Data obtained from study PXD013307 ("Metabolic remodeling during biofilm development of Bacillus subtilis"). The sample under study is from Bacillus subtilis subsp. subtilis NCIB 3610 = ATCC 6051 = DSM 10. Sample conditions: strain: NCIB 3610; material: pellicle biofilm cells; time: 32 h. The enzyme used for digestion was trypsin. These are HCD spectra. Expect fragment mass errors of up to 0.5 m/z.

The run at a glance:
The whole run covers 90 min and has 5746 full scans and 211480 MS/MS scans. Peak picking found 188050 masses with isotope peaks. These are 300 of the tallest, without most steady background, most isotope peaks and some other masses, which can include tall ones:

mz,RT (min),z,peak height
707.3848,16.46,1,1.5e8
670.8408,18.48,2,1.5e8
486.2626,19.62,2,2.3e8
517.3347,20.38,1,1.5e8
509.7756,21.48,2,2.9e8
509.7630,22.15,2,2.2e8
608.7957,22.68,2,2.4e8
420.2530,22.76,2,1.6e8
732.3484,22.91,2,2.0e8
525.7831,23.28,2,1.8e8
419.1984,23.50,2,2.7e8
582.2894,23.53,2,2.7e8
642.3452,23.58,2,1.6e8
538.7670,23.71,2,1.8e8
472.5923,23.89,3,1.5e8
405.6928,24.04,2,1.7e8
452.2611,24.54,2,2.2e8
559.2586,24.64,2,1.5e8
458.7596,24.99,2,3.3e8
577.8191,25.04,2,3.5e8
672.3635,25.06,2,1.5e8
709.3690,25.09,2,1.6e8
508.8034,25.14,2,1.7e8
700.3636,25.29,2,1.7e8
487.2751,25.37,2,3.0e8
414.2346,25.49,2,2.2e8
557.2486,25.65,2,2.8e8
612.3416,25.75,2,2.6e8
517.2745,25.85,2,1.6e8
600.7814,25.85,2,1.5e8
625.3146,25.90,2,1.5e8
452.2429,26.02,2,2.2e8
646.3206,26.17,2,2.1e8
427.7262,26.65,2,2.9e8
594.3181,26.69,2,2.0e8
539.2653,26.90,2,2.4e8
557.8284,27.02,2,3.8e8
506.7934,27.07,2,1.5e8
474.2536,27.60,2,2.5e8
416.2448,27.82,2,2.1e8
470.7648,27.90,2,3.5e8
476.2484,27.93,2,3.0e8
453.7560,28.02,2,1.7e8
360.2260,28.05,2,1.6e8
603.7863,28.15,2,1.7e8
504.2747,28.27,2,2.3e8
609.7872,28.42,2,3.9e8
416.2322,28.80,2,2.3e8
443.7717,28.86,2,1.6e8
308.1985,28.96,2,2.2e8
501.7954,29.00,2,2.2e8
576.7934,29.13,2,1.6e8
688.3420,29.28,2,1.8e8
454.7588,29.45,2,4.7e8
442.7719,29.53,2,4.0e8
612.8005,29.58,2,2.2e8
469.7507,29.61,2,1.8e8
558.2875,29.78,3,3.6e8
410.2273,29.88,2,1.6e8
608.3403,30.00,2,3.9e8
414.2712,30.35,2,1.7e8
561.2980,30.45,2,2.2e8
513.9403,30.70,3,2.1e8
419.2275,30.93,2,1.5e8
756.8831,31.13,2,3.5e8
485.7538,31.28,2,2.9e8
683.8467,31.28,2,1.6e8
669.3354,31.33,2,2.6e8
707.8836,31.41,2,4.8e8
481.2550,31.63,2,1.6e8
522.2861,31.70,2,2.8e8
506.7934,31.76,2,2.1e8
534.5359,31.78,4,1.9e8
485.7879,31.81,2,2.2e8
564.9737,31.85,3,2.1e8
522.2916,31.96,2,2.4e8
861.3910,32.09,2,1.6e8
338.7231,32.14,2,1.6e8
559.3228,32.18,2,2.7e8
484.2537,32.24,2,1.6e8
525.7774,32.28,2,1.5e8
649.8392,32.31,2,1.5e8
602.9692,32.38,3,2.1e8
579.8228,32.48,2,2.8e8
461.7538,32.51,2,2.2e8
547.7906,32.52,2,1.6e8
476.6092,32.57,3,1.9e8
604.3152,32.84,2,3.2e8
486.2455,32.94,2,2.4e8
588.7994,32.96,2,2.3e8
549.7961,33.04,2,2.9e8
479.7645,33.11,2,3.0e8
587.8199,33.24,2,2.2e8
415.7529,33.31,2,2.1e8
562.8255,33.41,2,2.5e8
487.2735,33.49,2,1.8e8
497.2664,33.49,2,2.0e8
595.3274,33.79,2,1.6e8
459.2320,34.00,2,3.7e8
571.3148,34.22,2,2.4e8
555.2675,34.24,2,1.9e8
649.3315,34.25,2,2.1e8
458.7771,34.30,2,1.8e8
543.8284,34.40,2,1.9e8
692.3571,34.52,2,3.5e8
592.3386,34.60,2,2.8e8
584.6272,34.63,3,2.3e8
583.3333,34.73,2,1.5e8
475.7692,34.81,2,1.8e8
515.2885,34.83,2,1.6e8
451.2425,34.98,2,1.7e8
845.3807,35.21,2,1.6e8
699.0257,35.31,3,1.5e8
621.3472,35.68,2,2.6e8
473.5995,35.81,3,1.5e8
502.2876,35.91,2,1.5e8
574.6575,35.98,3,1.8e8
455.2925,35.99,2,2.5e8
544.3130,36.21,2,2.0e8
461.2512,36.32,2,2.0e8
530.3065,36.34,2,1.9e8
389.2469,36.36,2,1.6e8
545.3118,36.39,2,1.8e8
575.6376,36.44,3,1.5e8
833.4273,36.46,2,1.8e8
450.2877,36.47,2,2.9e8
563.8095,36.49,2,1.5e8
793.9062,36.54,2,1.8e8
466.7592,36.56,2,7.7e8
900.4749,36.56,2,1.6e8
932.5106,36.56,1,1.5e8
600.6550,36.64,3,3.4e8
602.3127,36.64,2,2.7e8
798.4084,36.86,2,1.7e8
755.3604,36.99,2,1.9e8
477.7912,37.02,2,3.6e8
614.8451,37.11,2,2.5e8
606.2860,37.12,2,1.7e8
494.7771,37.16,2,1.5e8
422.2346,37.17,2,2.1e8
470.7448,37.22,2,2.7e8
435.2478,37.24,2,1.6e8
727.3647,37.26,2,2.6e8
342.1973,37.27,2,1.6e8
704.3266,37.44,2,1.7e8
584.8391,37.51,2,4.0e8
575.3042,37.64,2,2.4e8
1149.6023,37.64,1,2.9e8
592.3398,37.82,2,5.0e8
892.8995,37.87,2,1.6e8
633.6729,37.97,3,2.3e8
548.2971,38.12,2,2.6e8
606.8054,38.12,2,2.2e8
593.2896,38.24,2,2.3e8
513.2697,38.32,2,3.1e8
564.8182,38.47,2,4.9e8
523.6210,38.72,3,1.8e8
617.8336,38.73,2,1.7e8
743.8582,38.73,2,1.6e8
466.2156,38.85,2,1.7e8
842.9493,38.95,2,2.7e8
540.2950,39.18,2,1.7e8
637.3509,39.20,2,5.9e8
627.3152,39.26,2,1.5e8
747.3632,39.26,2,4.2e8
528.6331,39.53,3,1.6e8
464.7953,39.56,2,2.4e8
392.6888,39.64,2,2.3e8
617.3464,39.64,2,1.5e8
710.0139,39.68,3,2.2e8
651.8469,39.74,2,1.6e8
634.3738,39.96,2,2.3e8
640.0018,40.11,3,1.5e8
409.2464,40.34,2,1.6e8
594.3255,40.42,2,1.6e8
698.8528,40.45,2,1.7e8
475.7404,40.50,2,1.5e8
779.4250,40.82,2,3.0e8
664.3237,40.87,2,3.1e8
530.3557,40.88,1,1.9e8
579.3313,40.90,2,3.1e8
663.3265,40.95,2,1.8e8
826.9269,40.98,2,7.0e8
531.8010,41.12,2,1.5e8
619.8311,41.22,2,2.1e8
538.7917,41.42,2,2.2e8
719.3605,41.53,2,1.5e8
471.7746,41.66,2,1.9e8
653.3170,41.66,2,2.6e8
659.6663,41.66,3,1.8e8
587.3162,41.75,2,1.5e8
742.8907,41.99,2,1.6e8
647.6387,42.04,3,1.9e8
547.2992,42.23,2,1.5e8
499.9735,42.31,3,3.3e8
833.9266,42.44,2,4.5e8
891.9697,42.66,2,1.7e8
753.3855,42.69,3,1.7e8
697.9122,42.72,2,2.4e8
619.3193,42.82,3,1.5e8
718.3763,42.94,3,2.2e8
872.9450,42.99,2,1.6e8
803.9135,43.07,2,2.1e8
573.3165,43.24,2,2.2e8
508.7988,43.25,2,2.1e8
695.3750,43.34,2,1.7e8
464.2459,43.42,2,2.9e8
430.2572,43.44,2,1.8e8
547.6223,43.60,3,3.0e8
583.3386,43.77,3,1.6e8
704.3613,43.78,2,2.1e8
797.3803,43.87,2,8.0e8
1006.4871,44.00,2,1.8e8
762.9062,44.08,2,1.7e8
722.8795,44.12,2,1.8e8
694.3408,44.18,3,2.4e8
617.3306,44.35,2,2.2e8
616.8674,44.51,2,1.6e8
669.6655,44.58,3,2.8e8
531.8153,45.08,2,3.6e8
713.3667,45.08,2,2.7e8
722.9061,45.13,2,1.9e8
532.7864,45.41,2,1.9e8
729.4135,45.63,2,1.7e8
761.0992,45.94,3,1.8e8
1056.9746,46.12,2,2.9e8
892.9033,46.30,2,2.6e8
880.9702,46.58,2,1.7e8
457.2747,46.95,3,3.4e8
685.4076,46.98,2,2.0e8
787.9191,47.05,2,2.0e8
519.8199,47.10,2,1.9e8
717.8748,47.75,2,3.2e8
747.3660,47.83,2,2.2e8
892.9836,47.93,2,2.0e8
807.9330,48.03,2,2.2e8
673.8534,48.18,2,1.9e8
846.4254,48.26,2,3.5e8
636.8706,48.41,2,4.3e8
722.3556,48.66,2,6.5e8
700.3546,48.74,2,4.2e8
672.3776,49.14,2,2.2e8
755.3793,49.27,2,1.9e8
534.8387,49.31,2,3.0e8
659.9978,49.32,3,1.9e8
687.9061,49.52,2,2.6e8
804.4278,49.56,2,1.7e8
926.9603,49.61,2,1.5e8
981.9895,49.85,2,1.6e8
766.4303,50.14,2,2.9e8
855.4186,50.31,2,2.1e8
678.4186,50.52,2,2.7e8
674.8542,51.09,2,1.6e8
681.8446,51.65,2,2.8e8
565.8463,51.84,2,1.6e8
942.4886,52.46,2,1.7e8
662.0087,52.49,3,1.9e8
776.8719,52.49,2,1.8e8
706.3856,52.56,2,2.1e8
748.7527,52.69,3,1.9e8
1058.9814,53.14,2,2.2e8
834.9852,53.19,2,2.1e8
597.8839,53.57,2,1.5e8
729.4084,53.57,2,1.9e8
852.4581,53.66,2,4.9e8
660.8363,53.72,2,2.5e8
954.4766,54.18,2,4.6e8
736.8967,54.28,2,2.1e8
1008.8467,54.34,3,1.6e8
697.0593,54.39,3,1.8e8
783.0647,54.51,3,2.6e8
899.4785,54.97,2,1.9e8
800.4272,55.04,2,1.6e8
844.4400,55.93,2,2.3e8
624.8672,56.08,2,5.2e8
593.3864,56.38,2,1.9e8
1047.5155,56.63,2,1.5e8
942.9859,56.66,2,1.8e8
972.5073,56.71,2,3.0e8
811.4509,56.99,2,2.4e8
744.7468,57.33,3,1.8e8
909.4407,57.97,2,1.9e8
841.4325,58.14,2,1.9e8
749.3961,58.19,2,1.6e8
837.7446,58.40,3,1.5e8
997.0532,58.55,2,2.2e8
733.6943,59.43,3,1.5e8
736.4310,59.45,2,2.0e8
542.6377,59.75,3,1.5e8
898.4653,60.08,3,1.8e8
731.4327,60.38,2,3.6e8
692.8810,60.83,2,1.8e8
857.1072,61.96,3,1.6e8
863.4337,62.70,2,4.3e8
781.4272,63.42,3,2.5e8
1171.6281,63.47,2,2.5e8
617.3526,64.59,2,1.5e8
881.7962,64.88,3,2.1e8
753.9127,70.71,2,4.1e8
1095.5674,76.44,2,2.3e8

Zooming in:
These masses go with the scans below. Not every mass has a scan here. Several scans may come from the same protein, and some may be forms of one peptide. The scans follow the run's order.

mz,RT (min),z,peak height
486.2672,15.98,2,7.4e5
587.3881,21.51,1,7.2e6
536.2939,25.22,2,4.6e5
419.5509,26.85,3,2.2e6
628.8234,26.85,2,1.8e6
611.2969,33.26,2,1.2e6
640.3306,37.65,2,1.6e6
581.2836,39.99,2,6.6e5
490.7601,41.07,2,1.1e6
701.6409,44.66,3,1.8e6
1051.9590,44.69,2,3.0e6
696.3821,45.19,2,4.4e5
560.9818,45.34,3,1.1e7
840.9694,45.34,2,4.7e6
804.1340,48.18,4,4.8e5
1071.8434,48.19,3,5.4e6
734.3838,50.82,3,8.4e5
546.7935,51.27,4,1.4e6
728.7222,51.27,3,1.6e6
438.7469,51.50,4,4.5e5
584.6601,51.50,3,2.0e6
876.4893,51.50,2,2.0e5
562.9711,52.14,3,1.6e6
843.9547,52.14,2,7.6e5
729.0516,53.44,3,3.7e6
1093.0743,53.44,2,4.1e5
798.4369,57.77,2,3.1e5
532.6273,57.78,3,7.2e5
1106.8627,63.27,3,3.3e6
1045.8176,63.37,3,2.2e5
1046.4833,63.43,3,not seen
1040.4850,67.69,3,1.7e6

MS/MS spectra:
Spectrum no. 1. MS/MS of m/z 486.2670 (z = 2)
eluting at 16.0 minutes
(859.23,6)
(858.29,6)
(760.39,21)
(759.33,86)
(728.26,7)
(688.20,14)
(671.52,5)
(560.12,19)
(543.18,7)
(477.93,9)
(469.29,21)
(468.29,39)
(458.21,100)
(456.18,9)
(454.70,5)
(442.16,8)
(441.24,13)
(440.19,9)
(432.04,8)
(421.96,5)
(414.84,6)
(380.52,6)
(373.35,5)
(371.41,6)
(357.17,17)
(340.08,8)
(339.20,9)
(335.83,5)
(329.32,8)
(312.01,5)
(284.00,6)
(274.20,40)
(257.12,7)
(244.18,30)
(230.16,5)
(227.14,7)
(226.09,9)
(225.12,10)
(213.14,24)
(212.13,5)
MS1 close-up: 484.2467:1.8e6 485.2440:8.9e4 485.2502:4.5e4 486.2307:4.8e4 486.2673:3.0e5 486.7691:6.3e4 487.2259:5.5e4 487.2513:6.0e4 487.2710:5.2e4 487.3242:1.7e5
Candidates: {"LVAQQQER": 0.99}
From: Sensor histidine kinase ComP (comP, Q99027)
Peak identities: 432.04: y3 | 560.12: y4 | 688.20: y5 | 759.33: y6 | 858.29: y7 | 213.14: b2 | 284.00: b3 | 543.18: y4-17 | 760.39: y6 iso1

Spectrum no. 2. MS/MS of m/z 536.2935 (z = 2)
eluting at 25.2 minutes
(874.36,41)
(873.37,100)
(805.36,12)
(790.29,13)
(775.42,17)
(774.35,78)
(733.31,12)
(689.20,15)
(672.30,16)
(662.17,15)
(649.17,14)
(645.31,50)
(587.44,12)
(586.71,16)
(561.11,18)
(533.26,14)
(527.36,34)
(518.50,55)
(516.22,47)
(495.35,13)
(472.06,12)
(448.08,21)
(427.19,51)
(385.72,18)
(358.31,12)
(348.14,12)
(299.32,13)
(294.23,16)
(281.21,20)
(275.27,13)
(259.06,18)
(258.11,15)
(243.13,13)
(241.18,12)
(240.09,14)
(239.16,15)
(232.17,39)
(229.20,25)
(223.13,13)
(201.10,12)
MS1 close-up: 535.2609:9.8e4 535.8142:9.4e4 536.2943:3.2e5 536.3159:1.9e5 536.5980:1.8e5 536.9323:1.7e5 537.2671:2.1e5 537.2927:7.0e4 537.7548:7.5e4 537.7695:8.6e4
Candidates: {"VVVEEGINGR": 0.99}
From: D-alanine--D-alanine ligase (ddl, P96612)
Peak identities: 232.17: y2 | 516.22: y5 | 645.31: y6 | 774.35: y7 | 873.37: y8 | 427.19: b4 | 527.36: p-18(2+) | 775.42: y7 iso1 | 874.36: y8 iso1

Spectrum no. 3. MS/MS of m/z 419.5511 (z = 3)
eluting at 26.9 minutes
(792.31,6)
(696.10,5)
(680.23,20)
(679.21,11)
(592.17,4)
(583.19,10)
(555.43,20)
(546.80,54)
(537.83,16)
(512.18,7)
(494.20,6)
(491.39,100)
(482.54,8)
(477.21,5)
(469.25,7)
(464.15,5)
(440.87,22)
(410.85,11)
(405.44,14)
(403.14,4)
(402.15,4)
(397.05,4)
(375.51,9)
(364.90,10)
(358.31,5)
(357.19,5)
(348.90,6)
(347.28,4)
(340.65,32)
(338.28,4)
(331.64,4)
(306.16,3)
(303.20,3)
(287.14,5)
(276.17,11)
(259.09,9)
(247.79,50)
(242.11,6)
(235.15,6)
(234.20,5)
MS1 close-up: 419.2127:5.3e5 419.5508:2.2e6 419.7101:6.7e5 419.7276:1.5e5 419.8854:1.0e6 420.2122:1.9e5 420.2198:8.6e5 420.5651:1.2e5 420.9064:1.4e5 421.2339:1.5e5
Candidates: {"FQTALSDYRR": 0.99}
From: Transcriptional regulatory protein MalR (malR, O05251)
Peak identities: 494.20: y3 | 247.79: y3(2+) | 348.90: y5(2+) | 405.44: y6(2+) | 440.87: y7(2+) | 491.39: y8(2+) | 555.43: y9(2+) | 276.17: b2 | 477.21: y3-17 | 259.09: b2-17

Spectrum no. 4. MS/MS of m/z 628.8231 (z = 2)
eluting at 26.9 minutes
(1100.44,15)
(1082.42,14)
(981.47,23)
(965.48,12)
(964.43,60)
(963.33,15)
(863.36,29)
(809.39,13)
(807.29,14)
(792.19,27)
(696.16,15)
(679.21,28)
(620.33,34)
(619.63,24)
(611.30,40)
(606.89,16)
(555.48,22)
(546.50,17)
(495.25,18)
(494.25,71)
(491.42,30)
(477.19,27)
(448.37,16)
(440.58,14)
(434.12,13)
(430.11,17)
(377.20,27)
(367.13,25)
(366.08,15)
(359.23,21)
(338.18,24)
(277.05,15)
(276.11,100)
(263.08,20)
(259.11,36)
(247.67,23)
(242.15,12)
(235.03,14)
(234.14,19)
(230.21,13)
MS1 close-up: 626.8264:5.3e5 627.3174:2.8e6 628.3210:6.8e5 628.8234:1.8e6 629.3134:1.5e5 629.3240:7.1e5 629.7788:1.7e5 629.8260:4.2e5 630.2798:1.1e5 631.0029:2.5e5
The same neutral mass as scan 3, at another charge and at about the same time. The peaks in common include scan 3's b2, y3, y8(2+) and y9(2+).
Candidates: {"FQTALSDYRR": 0.99}
From: Transcriptional regulatory protein MalR (malR, O05251)
Peak identities: 494.25: y3 | 809.39: y6 | 981.47: y8 | 491.42: y8(2+) | 555.48: y9(2+) | 276.11: b2 | 377.20: b3 | 1082.42: b9 | 477.19: y3-17 | 964.43: y8-17 | 259.11: b2-17 | 359.23: b3-18 | 430.11: b4-18 | 619.63: p-18(2+) | 495.25: y3 iso1 | 965.48: y8-17 iso1

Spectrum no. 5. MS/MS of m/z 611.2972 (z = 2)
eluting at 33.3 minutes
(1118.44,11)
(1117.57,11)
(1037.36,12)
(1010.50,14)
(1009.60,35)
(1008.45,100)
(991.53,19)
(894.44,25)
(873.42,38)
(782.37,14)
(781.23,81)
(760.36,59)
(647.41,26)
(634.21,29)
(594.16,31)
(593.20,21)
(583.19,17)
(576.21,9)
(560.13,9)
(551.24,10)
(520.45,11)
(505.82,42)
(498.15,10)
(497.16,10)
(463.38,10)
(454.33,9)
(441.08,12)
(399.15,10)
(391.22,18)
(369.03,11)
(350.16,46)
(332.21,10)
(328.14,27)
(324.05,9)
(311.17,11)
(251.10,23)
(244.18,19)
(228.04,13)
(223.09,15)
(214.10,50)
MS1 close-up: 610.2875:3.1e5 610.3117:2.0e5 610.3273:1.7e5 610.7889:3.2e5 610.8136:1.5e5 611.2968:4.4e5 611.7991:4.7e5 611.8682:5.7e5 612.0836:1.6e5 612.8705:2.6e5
Candidates: {"NVNIFNESER": 0.99}
From: Uncharacterized protein YqfT (yqfT, P54477)
Peak identities: 391.22: y3 | 634.21: y5 | 781.23: y6 | 894.44: y7 | 1008.45: y8 | 214.10: b2 | 328.14: b3 | 441.08: b4 | 311.17: b3-17 | 782.37: y6 iso1 | 1009.60: y8 iso1

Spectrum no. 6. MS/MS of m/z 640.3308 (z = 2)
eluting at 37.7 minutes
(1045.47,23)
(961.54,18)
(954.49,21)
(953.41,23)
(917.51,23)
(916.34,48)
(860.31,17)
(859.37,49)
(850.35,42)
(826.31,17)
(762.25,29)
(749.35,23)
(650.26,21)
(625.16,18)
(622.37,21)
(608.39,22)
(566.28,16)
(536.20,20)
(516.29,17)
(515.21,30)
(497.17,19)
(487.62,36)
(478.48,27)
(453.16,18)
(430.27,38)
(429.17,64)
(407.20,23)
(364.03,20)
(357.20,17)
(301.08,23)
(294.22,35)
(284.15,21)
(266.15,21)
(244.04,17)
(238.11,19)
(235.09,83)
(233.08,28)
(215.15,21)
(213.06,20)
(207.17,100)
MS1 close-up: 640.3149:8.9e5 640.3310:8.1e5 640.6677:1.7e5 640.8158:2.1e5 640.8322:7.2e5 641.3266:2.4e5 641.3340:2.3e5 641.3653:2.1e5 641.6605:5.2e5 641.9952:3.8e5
Candidates: {"ETAQTVNELFK": 0.99}
From: Uncharacterized protein YqfT (yqfT, P54477)
Peak identities: 294.22: y2 | 407.20: y3 | 536.20: y4 | 650.26: y5 | 749.35: y6 | 850.35: y7 | 213.06: b2-18 | 284.15: b3-18

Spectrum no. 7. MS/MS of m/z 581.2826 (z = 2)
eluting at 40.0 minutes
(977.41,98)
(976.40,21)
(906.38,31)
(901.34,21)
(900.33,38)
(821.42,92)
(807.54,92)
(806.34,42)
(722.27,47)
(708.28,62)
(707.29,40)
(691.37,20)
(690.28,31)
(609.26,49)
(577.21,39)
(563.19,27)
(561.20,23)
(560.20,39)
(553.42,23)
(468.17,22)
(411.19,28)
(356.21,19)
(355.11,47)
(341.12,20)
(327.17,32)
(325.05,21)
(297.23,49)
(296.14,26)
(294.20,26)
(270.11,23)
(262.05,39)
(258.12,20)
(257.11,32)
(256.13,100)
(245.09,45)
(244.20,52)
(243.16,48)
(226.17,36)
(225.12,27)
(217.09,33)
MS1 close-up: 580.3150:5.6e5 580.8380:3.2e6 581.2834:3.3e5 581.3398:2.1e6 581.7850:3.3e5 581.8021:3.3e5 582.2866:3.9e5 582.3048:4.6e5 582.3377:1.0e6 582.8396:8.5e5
Candidates: {"FNYQDSIFK": 0.30}
From: Sensor histidine kinase ComP (comP, Q99027), if the peptide is right
Peak identities: 294.20: y2 | 609.26: y5 | 900.33: y7 | 262.05: b2 | 553.42: b4 | 296.14: y5-18(2+) | 901.34: y7 iso1

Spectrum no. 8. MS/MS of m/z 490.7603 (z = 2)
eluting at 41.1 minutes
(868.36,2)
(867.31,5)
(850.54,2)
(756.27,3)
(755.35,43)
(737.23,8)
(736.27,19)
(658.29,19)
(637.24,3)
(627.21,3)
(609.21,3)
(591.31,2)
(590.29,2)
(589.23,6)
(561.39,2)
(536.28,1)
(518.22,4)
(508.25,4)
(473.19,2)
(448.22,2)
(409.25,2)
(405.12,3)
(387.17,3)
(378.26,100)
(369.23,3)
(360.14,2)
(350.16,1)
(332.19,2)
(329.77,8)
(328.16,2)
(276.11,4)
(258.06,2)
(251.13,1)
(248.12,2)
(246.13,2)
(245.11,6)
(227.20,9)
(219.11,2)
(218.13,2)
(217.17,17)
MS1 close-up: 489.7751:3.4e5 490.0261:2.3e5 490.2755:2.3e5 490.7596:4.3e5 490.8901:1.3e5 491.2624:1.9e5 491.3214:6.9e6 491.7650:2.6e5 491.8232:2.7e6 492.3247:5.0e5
Candidates: {"LMFAIEEK": 0.99}
From: Sensor histidine kinase ComP (comP, Q99027)
Peak identities: 276.11: y2 | 405.12: y3 | 518.22: y4 | 589.23: y5 | 736.27: y6 | 867.31: y7 | 245.11: b2 | 258.06: y2-18 | 387.17: y3-18 | 227.20: b2-18 | 217.17: a2 | 590.29: y5 iso1 | 737.23: y6 iso1 | 868.36: y7 iso1

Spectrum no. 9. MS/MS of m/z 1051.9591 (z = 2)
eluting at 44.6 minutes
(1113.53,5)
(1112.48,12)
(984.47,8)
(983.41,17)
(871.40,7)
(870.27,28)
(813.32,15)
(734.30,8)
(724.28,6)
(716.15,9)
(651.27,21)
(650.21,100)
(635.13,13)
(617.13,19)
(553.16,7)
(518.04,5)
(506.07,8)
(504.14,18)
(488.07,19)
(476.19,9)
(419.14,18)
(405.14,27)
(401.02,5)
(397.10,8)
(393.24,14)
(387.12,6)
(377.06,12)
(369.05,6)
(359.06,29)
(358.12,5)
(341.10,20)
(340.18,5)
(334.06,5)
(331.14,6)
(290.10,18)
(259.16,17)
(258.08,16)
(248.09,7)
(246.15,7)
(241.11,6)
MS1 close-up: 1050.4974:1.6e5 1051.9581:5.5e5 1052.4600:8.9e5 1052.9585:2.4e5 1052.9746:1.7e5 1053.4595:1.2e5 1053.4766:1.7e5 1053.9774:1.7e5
Candidates: {"ESC[Carbamidomethyl]EEVEQELGYPC[Carbamidomethyl]FVK": 0.99}
From: D-alanine--D-alanine ligase (ddl, P96612)
Peak identities: 246.15: y2 | 393.24: y3 | 553.16: y4 | 650.21: y5 | 813.32: y6 | 870.27: y7 | 983.41: y8 | 1112.48: y9 | 377.06: b3 | 506.07: b4 | 635.13: b5 | 734.30: b6 | 359.06: b3-18 | 488.07: b4-18 | 617.13: b5-18 | 716.15: b6-18 | 651.27: y5 iso1 | 871.40: y7 iso1 | 984.47: y8 iso1 | 1113.53: y9 iso1

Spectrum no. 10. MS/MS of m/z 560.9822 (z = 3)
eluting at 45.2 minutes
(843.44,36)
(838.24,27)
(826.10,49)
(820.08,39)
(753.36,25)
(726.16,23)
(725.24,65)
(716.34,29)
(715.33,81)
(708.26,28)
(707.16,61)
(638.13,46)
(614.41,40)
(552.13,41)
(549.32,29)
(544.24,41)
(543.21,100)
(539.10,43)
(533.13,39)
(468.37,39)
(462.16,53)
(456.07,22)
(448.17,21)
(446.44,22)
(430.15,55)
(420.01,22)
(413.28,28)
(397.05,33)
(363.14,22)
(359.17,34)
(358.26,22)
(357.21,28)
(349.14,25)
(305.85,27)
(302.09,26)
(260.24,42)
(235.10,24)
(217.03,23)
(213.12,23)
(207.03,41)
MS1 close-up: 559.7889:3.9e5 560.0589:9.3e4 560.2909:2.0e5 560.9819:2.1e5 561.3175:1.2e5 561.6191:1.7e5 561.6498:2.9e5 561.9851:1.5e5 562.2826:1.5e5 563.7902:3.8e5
Candidates: {"SAEHNVSLQTALAVIK": 0.99}
From: D-alanine--D-alanine ligase (ddl, P96612)
Peak identities: 260.24: y2 | 359.17: y3 | 430.15: y4 | 543.21: y5 | 614.41: y6 | 715.33: y7 | 843.44: y8 | 213.12: b4(2+) | 539.10: b5 | 638.13: b6 | 725.24: b7 | 363.14: b7(2+) | 838.24: b8 | 420.01: b8(2+) | 413.28: y8-18(2+) or y4-17 | 544.24: y5 iso1 | 716.34: y7 iso1 | 726.16: b7 iso1

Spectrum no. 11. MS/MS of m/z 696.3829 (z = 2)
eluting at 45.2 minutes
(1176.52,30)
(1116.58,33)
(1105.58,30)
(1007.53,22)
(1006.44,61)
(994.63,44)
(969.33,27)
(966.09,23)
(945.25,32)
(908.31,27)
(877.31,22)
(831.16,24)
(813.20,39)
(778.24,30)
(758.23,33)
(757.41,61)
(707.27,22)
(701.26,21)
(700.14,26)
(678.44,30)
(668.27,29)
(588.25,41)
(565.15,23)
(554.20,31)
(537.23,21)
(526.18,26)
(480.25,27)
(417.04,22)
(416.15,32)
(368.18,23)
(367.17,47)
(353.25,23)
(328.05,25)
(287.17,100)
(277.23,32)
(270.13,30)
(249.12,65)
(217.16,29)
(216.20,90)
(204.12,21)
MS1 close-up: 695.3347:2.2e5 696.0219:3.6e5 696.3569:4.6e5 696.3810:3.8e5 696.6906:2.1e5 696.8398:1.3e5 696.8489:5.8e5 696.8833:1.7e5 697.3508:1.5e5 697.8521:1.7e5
Candidates: {"SQAVEVANLLYGK": 0.99}
From: Uncharacterized protein YqfT (yqfT, P54477)
Peak identities: 204.12: y2 | 367.17: y3 | 480.25: y4 | 707.27: y6 | 778.24: y7 | 877.31: y8 | 1006.44: y9 | 1105.58: y10 | 1176.52: y11 | 216.20: b2 | 287.17: b3 | 270.13: b3-17 | 668.27: b7-17

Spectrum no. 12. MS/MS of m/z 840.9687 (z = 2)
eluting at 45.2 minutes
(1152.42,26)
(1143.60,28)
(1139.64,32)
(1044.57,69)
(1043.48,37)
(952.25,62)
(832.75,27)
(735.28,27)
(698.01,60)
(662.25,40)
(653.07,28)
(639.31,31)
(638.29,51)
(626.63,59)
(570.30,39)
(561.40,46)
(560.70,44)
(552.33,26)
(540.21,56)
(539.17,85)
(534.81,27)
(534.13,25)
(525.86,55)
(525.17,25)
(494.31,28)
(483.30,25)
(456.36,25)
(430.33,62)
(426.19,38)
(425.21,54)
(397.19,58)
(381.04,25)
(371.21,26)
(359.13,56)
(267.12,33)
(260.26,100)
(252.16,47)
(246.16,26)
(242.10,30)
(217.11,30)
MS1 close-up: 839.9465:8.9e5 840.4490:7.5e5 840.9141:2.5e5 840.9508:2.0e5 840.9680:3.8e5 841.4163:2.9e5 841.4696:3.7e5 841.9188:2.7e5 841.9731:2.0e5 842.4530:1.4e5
Same neutral mass as scan 10, at another charge and at about the same time. Shared peaks include scan 10's b5, b6, y2, y3 and y4.
Candidates: {"SAEHNVSLQTALAVIK": 0.99}
From: D-alanine--D-alanine ligase (ddl, P96612)
Peak identities: 260.26: y2 | 359.13: y3 | 430.33: y4 | 1043.48: y10 | 425.21: b4 | 539.17: b5 | 638.29: b6 | 242.10: y2-18

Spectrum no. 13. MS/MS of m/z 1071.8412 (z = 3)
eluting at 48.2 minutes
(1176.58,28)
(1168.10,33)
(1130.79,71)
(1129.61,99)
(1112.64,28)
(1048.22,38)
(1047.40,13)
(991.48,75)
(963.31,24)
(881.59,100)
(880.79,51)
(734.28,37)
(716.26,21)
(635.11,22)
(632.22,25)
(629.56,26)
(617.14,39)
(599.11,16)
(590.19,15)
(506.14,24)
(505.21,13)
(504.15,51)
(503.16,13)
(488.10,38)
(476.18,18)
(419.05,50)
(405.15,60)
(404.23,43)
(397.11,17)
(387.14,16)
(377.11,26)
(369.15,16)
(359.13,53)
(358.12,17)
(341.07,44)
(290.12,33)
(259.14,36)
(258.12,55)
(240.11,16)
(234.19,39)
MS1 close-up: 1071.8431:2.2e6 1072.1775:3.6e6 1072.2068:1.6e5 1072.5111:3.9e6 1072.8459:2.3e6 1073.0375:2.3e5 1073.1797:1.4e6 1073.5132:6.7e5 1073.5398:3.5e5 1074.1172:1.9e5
Against scan 9, the neutral mass is about 1110.60 Da heavier. Recurring here: scan 9's b3, b4, b5 and b6.
Candidates: {"ESC[Carbamidomethyl]EEVEQELGYPC[Carbamidomethyl]FVKPANLGSSVGISK": 0.99}
From: D-alanine--D-alanine ligase (ddl, P96612)
Peak identities: 234.19: y2 | 404.23: y4 | 1129.61: y12 | 629.56: y13(2+) | 880.79: y17(2+) | 1047.40: y20(2+) | 1176.58: y22(2+) | 377.11: b3 | 506.14: b4 | 635.11: b5 | 734.28: b6 | 387.14: y4-17 | 359.13: b3-18 | 488.10: b4-18 | 617.14: b5-18 | 716.26: b6-18 | 963.31: a8 | 991.48: y19(2+) or b8 | 1130.79: y12 iso1

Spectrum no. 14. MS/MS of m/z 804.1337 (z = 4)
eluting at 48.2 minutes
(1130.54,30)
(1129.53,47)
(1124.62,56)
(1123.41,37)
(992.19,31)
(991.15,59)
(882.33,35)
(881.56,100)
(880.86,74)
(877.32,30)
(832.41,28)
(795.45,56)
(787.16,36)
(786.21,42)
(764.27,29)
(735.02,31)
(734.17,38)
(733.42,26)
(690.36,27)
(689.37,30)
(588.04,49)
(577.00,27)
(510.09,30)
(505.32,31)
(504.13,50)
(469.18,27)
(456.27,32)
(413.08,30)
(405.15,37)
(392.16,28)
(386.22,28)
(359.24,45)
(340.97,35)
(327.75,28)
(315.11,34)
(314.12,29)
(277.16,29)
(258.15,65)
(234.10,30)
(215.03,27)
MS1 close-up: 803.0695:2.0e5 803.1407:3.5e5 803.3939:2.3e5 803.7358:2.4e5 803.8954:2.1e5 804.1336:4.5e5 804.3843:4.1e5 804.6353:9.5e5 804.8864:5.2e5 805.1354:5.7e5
Same neutral mass as scan 13, at another charge and at about the same time. Recurring here: that scan's b6, y2, y12 and y17(2+).
Candidates: {"ESC[Carbamidomethyl]EEVEQELGYPC[Carbamidomethyl]FVKPANLGSSVGISK": 0.60}
From: D-alanine--D-alanine ligase (ddl, P96612), if the peptide is right
Peak identities: 234.10: y2 | 1129.53: y12 | 832.41: y16(2+) | 880.86: y17(2+) | 991.15: y19(2+) | 734.17: b6 | 386.22: y4-18 | 1130.54: y12 iso1

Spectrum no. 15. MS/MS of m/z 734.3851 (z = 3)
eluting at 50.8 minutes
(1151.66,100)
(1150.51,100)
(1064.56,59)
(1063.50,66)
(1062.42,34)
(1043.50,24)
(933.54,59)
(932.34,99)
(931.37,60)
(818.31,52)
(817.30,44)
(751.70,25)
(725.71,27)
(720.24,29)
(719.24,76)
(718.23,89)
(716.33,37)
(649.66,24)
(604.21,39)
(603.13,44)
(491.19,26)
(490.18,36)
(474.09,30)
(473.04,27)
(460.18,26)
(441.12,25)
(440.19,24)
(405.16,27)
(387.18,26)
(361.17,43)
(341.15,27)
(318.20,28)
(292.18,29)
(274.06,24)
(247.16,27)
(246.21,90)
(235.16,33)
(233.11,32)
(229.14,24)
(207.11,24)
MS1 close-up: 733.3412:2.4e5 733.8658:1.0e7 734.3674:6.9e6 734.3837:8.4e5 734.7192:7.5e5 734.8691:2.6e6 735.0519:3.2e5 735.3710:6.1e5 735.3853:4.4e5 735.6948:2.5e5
Candidates: {"M[Oxidation]INVLIVEDDPMVGELNKR": 0.55}
From: Transcriptional regulatory protein MalR (malR, O05251), if the peptide is right
Peak identities: 716.33: y6 | 387.18: y10(3+) | 751.70: y13(2+) | 233.11: a2 | 474.09: b4 or y8(2+) | 1043.50: b9 or y9

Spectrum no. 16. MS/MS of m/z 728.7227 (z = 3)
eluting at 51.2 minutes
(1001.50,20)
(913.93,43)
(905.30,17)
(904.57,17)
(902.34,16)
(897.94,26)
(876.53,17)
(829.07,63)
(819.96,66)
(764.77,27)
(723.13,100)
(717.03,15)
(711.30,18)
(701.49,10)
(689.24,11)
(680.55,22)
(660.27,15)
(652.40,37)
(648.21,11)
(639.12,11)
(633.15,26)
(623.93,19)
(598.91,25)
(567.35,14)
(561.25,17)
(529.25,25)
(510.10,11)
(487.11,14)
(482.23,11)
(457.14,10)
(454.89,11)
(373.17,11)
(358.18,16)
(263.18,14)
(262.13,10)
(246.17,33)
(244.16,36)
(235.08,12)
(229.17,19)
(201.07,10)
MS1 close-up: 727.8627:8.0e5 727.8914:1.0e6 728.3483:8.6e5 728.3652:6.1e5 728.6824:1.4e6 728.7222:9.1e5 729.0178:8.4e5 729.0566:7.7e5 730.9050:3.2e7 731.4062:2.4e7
Candidates: {"ETC[Carbamidomethyl]HELRPQLLYDLGLVK": 0.90}
From: Sensor histidine kinase ComP (comP, Q99027)
Peak identities: 246.17: y2 | 529.25: y5 | 764.77: y13(2+) | 829.07: y14(2+) | 897.94: y15(2+) | 598.91: y15(3+) | 652.40: y16(3+) | 633.15: b10(2+) | 689.24: b11(2+) | 913.93: b15(2+) | 229.17: y2-17 | 373.17: b3-18 | 639.12: b5-18 | 567.35: b9-18(2+) | 623.93: b10-18(2+) | 904.57: b15-18(2+) | 510.10: b4-18 or y13(3+) | 723.13: p-18(3+)

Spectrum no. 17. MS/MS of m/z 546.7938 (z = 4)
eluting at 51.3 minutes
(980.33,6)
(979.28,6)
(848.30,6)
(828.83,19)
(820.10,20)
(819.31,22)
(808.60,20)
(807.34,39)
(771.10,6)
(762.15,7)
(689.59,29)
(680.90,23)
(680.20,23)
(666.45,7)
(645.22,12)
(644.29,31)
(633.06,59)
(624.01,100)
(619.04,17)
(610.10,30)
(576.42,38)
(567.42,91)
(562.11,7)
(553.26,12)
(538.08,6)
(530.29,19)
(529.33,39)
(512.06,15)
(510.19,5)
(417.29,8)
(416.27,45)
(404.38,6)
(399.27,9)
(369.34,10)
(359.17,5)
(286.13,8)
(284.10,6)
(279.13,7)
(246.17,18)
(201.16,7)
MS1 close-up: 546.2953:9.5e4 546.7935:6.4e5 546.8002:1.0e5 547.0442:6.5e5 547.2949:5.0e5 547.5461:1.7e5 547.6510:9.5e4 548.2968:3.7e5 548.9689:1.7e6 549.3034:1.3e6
The same neutral mass as scan 16, at another charge and at about the same time. Recurring here: scan 16's b10(2+), b11(2+), y2 and y5.
Candidates: {"ETC[Carbamidomethyl]HELRPQLLYDLGLVK": 0.99}
From: Sensor histidine kinase ComP (comP, Q99027)
Peak identities: 246.17: y2 | 359.17: y3 | 416.27: y4 | 529.33: y5 | 644.29: y6 | 807.34: y7 | 404.38: y7(2+) | 512.06: b8(2+) | 576.42: b9(2+) | 633.06: b10(2+) | 689.59: b11(2+) | 771.10: b12(2+) | 399.27: y4-17 | 510.19: b4-18 | 567.42: b9-18(2+) | 624.01: b10-18(2+) | 819.31: b13-18(2+) | 828.83: b13(2+) or y14(2+) | 417.29: y4 iso1 | 645.22: y6 iso1

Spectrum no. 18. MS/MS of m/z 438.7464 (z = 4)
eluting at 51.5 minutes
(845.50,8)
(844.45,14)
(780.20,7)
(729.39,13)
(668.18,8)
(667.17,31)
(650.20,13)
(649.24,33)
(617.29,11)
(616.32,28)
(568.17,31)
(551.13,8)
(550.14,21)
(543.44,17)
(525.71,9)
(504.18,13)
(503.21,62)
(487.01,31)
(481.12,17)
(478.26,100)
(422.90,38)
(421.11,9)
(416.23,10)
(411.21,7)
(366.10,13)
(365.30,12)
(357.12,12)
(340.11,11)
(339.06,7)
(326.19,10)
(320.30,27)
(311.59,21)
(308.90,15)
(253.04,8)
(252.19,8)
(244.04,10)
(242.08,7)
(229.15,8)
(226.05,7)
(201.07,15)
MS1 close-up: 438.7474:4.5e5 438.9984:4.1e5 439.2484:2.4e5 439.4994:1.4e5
Candidates: {"DLHDSVLQDLISLKR": 0.99}
From: Sensor histidine kinase ComP (comP, Q99027)
Peak identities: 416.23: y3 | 503.21: y4 | 252.19: y4(2+) | 616.32: y5 | 308.90: y5(2+) | 729.39: y6 | 365.30: y6(2+) | 844.45: y7 | 422.90: y7(2+) | 487.01: y8(2+) | 543.44: y9(2+) | 229.15: b2 | 366.10: b3 | 481.12: b4 | 568.17: b5 | 667.17: b6 | 550.14: b5-18 | 649.24: b6-18 | 201.07: a2 | 504.18: y4 iso1 | 551.13: b5-18 iso1 | 617.29: y5 iso1 | 650.20: b6-18 iso1 | 668.18: b6 iso1 | 845.50: y7 iso1

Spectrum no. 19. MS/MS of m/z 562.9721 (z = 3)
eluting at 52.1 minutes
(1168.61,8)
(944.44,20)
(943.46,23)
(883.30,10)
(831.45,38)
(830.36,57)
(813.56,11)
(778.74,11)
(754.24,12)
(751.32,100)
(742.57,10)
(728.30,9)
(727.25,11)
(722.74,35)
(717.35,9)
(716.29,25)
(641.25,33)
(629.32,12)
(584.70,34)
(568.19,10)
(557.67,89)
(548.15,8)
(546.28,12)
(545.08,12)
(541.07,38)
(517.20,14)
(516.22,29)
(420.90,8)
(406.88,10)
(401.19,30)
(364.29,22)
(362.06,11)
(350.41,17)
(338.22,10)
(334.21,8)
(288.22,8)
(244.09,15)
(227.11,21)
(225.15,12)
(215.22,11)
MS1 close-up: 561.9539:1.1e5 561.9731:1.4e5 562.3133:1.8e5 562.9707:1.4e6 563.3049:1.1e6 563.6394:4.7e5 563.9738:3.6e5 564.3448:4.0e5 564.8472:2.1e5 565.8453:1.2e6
Candidates: {"WGYLSHINSLDILR": 0.99}
From: Sensor histidine kinase ComP (comP, Q99027)
Peak identities: 288.22: y2 | 401.19: y3 | 516.22: y4 | 629.32: y5 | 830.36: y7 | 943.46: y8 | 541.07: y9(2+) | 584.70: y10(2+) | 641.25: y11(2+) | 722.74: y12(2+) | 751.32: y13(2+) | 244.09: b2 | 716.29: y6 or a6 | 831.45: y7 iso1

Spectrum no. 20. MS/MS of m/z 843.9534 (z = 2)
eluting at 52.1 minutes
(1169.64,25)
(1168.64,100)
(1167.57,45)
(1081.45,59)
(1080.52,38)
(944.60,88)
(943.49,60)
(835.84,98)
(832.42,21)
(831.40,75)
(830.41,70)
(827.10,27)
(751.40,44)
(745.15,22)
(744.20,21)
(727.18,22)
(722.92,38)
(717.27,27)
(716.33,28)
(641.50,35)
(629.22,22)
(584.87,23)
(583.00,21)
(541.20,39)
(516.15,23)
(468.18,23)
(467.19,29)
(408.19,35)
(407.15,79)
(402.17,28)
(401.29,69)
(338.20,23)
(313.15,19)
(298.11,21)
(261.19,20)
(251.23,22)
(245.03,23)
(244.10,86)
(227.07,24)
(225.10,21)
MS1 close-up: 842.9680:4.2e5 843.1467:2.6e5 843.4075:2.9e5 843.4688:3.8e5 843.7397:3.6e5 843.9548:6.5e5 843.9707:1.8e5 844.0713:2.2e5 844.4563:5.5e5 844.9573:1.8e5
Same neutral mass as scan 19, at another charge and at about the same time. The peaks in common include scan 19's b2, y3, y4, y5, y7, y8, y9(2+) and y13(2+).
Candidates: {"WGYLSHINSLDILR": 0.99}
From: Sensor histidine kinase ComP (comP, Q99027)
Peak identities: 401.29: y3 | 516.15: y4 | 629.22: y5 | 716.33: y6 | 830.41: y7 | 943.49: y8 | 1080.52: y9 | 541.20: y9(2+) | 1167.57: y10 | 751.40: y13(2+) | 244.10: b2 | 407.15: b3 | 744.20: b6 | 835.84: p-17(2+)

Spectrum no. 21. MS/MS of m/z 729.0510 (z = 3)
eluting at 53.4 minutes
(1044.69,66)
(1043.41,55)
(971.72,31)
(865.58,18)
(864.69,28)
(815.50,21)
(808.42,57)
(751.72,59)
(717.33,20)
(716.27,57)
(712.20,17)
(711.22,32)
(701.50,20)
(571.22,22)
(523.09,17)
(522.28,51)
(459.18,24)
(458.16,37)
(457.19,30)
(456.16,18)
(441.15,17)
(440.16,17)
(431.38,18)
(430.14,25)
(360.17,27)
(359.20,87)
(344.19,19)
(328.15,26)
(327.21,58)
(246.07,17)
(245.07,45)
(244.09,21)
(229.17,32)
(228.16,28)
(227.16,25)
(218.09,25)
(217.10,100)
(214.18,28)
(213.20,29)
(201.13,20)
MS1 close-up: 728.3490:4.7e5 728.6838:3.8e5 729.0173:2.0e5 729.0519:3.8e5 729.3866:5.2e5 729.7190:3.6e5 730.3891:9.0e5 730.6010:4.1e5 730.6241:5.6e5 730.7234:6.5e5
Candidates: {"MINVLIVEDDPMVGELNKR": 0.99}
From: Transcriptional regulatory protein MalR (malR, O05251)
Peak identities: 716.27: y6 | 815.50: y7 | 1043.41: y9 | 522.28: y9(2+) | 751.72: y13(2+) | 864.69: y15(2+) | 245.07: b2 | 359.20: b3 | 458.16: b4 | 571.22: b5 | 227.16: b2-18 | 440.16: b4-18 | 441.15: b4-17 | 217.10: a2 | 430.14: a4 | 360.17: b3 iso1 | 717.33: y6 iso1

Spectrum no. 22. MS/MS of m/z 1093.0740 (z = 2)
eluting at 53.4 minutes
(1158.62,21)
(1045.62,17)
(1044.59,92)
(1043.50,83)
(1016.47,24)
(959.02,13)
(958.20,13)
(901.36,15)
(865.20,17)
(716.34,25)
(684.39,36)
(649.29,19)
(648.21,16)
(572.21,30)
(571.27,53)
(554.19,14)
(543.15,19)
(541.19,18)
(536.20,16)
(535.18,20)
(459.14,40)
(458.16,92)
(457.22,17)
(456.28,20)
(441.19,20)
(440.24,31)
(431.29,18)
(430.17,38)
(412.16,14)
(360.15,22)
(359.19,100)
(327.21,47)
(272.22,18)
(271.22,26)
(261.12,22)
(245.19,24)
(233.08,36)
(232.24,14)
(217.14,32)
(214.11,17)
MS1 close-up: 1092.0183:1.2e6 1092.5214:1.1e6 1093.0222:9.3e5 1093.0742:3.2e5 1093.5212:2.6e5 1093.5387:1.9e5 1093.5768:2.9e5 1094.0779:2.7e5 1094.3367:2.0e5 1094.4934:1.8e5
The same neutral mass as scan 21, at another charge and at about the same time. The peaks in common include that scan's b2, b3, b4, b5, y6 and y9.
Candidates: {"MINVLIVEDDPMVGELNKR": 0.90}
From: Transcriptional regulatory protein MalR (malR, O05251)
Peak identities: 716.34: y6 | 1043.50: y9 | 1158.62: y10 | 245.19: b2 | 359.19: b3 | 458.16: b4 | 571.27: b5 | 684.39: b6 | 440.24: b4-18 | 554.19: b5-17 | 217.14: a2 | 430.17: a4 | 360.15: b3 iso1

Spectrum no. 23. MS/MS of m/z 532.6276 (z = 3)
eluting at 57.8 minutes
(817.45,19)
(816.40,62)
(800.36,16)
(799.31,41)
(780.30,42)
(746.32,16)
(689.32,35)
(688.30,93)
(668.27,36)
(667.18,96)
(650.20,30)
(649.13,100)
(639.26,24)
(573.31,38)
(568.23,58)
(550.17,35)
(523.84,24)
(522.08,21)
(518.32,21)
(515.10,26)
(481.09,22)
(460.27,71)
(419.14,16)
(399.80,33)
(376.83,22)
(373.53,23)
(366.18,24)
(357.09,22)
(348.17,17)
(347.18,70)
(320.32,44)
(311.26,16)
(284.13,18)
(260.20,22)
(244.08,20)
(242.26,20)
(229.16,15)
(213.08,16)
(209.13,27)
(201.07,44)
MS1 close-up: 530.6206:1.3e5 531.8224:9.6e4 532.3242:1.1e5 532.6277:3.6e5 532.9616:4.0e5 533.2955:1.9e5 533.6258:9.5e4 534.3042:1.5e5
Compared with scan 18, the neutral mass is about 156.10 Da lighter. The peaks in common include scan 18's b2, b3, b4, b5 and b6. Shifted by that mass: that scan's y3 to 260.20 (y2 here), y4 to 347.18 (y3 here), y5 to 460.27 (y4 here), y6 to 573.31 (y5 here), y7 to 688.30 (y6 here).
Candidates: {"DLHDSVLQDLISLK": 0.99}
From: Sensor histidine kinase ComP (comP, Q99027)
Peak identities: 260.20: y2 | 347.18: y3 | 460.27: y4 | 573.31: y5 | 688.30: y6 | 816.40: y7 | 515.10: y9(2+) | 229.16: b2 | 366.18: b3 | 481.09: b4 | 568.23: b5 | 667.18: b6 | 780.30: b7 | 550.17: b5-18 | 201.07: a2 | 639.26: a6 | 668.27: b6 iso1 | 689.32: y6 iso1 | 817.45: y7 iso1

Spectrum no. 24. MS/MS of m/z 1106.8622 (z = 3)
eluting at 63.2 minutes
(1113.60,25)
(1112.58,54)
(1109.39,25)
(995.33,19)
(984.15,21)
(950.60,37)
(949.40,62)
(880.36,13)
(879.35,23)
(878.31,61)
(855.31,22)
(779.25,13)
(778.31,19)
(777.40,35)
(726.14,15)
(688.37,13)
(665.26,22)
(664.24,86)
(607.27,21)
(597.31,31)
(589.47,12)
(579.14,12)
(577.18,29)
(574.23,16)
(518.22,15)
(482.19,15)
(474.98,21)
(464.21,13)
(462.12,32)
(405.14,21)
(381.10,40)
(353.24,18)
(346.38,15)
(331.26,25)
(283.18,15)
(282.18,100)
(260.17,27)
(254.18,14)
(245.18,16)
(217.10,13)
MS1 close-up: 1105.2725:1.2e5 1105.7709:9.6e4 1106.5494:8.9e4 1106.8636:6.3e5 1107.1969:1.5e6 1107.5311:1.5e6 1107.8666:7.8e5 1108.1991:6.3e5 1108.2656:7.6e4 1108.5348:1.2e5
Candidates: {"AKYEDGDTDLMIPAIVTDEEYATISDMAIK": 0.90}
From: D-alanine--D-alanine ligase (ddl, P96612)
Peak identities: 260.17: y2 | 331.26: y3 | 462.12: y4 | 577.18: y5 | 777.40: y7 | 878.31: y8 | 949.40: y9 | 1112.58: y10 | 984.15: y18(2+) | 607.27: b5 | 995.33: b9 | 464.21: a4 | 664.24: y6 or b6 | 778.31: y7 iso1 | 879.35: y8 iso1 | 950.60: y9 iso1 | 1113.60: y10 iso1

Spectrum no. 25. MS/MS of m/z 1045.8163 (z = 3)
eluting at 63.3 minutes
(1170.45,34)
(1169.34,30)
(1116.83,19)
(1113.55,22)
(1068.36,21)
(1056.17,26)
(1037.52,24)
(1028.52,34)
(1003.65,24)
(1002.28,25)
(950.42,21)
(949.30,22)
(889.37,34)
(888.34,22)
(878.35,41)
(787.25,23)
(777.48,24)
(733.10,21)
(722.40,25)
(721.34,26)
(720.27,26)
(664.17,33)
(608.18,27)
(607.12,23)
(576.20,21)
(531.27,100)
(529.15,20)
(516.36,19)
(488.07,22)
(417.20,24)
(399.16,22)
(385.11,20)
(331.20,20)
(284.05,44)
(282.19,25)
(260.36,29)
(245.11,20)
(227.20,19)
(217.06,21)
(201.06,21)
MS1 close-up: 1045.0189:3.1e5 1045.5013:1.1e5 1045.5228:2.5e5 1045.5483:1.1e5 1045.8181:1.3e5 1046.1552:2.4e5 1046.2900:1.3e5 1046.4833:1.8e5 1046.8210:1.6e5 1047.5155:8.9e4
Against scan 24, this peptide measures about 183.14 Da lighter. Recurring here: that scan's y3, y7, y8 and y9.
Candidates: {"YEDGDTDLM[Oxidation]IPAIVTDEEYATISDMAIK": 0.90}
From: D-alanine--D-alanine ligase (ddl, P96612)
Peak identities: 331.20: y3 | 664.17: y6 | 777.48: y7 | 878.35: y8 | 949.30: y9 | 1170.45: y21(2+) | 1056.17: b9 | 1169.34: b10

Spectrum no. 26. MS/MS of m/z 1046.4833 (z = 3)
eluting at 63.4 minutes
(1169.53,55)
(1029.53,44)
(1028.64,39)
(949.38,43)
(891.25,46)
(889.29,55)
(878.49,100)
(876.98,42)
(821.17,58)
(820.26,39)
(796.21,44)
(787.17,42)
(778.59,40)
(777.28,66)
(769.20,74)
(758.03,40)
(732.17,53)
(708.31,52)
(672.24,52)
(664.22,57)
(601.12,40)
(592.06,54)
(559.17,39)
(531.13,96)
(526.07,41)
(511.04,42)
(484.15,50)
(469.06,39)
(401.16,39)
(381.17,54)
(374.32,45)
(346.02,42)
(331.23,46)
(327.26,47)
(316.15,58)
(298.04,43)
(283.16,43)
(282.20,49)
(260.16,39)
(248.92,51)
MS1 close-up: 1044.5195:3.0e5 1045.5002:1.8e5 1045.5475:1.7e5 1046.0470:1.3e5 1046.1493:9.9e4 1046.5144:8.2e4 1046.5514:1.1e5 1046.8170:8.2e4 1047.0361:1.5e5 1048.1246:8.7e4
Candidates: {"YEDGDTDLM[Oxidation]IPAIVTDEEYATISDMAIK via the M+2 peak": 0.90}
From: D-alanine--D-alanine ligase (ddl, P96612)
Peak identities: 260.16: y2 | 331.23: y3 | 664.22: y6 | 777.28: y7 | 878.49: y8 | 949.38: y9 | 796.21: b7 | 1169.53: b10

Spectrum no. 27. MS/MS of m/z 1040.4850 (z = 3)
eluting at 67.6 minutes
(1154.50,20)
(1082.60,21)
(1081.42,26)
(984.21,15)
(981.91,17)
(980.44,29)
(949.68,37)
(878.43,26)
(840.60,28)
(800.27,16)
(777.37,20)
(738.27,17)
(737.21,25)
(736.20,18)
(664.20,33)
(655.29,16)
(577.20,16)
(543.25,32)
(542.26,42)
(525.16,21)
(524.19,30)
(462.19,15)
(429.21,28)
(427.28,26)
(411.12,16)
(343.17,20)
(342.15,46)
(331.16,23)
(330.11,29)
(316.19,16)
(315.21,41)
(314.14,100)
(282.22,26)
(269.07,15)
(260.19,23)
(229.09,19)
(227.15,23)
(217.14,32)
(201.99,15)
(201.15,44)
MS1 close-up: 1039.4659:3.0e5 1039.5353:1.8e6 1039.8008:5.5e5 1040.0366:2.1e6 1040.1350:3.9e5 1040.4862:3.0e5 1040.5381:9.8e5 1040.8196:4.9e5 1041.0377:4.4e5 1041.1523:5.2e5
Relative to scan 25, the neutral mass is about 15.99 Da lighter. Recurring here: scan 25's y3, y6, y7 and y8.
Candidates: {"YEDGDTDLMIPAIVTDEEYATISDMAIK": 0.90}
From: D-alanine--D-alanine ligase (ddl, P96612)
Peak identities: 260.19: y2 | 331.16: y3 | 462.19: y4 | 577.20: y5 | 664.20: y6 | 777.37: y7 | 878.43: y8 | 984.21: y18(2+) | 314.14: y3-17

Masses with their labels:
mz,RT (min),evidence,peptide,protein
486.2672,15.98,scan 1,LVAQQQER,comP
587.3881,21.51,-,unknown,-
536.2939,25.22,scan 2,VVVEEGINGR,ddl
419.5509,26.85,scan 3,FQTALSDYRR,malR
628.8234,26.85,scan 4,FQTALSDYRR,malR
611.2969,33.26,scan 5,NVNIFNESER,yqfT
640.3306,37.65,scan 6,ETAQTVNELFK,yqfT
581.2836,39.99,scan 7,FNYQDSIFK (only a guess),"comP, if the peptide is right"
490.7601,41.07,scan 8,LMFAIEEK,comP
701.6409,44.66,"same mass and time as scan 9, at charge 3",ESC[Carbamidomethyl]EEVEQELGYPC[Carbamidomethyl]FVK,ddl
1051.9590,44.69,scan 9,ESC[Carbamidomethyl]EEVEQELGYPC[Carbamidomethyl]FVK,ddl
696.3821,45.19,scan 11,SQAVEVANLLYGK,yqfT
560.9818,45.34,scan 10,SAEHNVSLQTALAVIK,ddl
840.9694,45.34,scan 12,SAEHNVSLQTALAVIK,ddl
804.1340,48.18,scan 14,ESC[Carbamidomethyl]EEVEQELGYPC[Carbamidomethyl]FVKPANLGSSVGISK (uncertain),"ddl, if the peptide is right"
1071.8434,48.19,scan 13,ESC[Carbamidomethyl]EEVEQELGYPC[Carbamidomethyl]FVKPANLGSSVGISK,ddl
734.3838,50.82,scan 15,M[Oxidation]INVLIVEDDPMVGELNKR (uncertain),"malR, if the peptide is right"
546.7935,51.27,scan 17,ETC[Carbamidomethyl]HELRPQLLYDLGLVK,comP
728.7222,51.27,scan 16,ETC[Carbamidomethyl]HELRPQLLYDLGLVK,comP
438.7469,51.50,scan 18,DLHDSVLQDLISLKR,comP
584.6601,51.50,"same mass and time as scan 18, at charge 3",DLHDSVLQDLISLKR,comP
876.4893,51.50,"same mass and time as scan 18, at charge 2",DLHDSVLQDLISLKR,comP
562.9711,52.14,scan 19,WGYLSHINSLDILR,comP
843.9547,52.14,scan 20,WGYLSHINSLDILR,comP
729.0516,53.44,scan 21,MINVLIVEDDPMVGELNKR,malR
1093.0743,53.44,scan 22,MINVLIVEDDPMVGELNKR,malR
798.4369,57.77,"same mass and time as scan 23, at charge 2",DLHDSVLQDLISLK,comP
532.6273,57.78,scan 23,DLHDSVLQDLISLK,comP
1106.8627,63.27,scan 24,AKYEDGDTDLMIPAIVTDEEYATISDMAIK,ddl
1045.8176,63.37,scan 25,YEDGDTDLM[Oxidation]IPAIVTDEEYATISDMAIK,ddl
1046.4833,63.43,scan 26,YEDGDTDLM[Oxidation]IPAIVTDEEYATISDMAIK via the M+2 peak,ddl
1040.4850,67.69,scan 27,YEDGDTDLMIPAIVTDEEYATISDMAIK,ddl

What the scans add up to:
- Scans 1, 8, 16, 17, 18, 19, 20 and 23: 6 peptides of Sensor histidine kinase ComP (comP, Q99027). These scans cover residues 82-95, 559-566, 574-588, 628-645 and 650-657 of its 769 residues. Scan 7 may belong here too.
- Scans 2, 9, 10, 12, 13, 24, 25, 26 and 27: 6 peptides of D-alanine--D-alanine ligase (ddl, P96612). These scans cover residues 6-21, 160-188, 209-218 and 249-278 of its 354 residues. Scan 14 may belong here too.
- Scans 3, 4, 21 and 22: 2 peptides of Transcriptional regulatory protein MalR (malR, O05251). These scans cover residues 1-19 and 111-120 of its 235 residues. Scan 15 may belong here too.
- Scans 5, 6 and 11: 3 peptides of Uncharacterized protein YqfT (yqfT, P54477). These scans cover residues 34-56 and 70-80 of its 84 residues.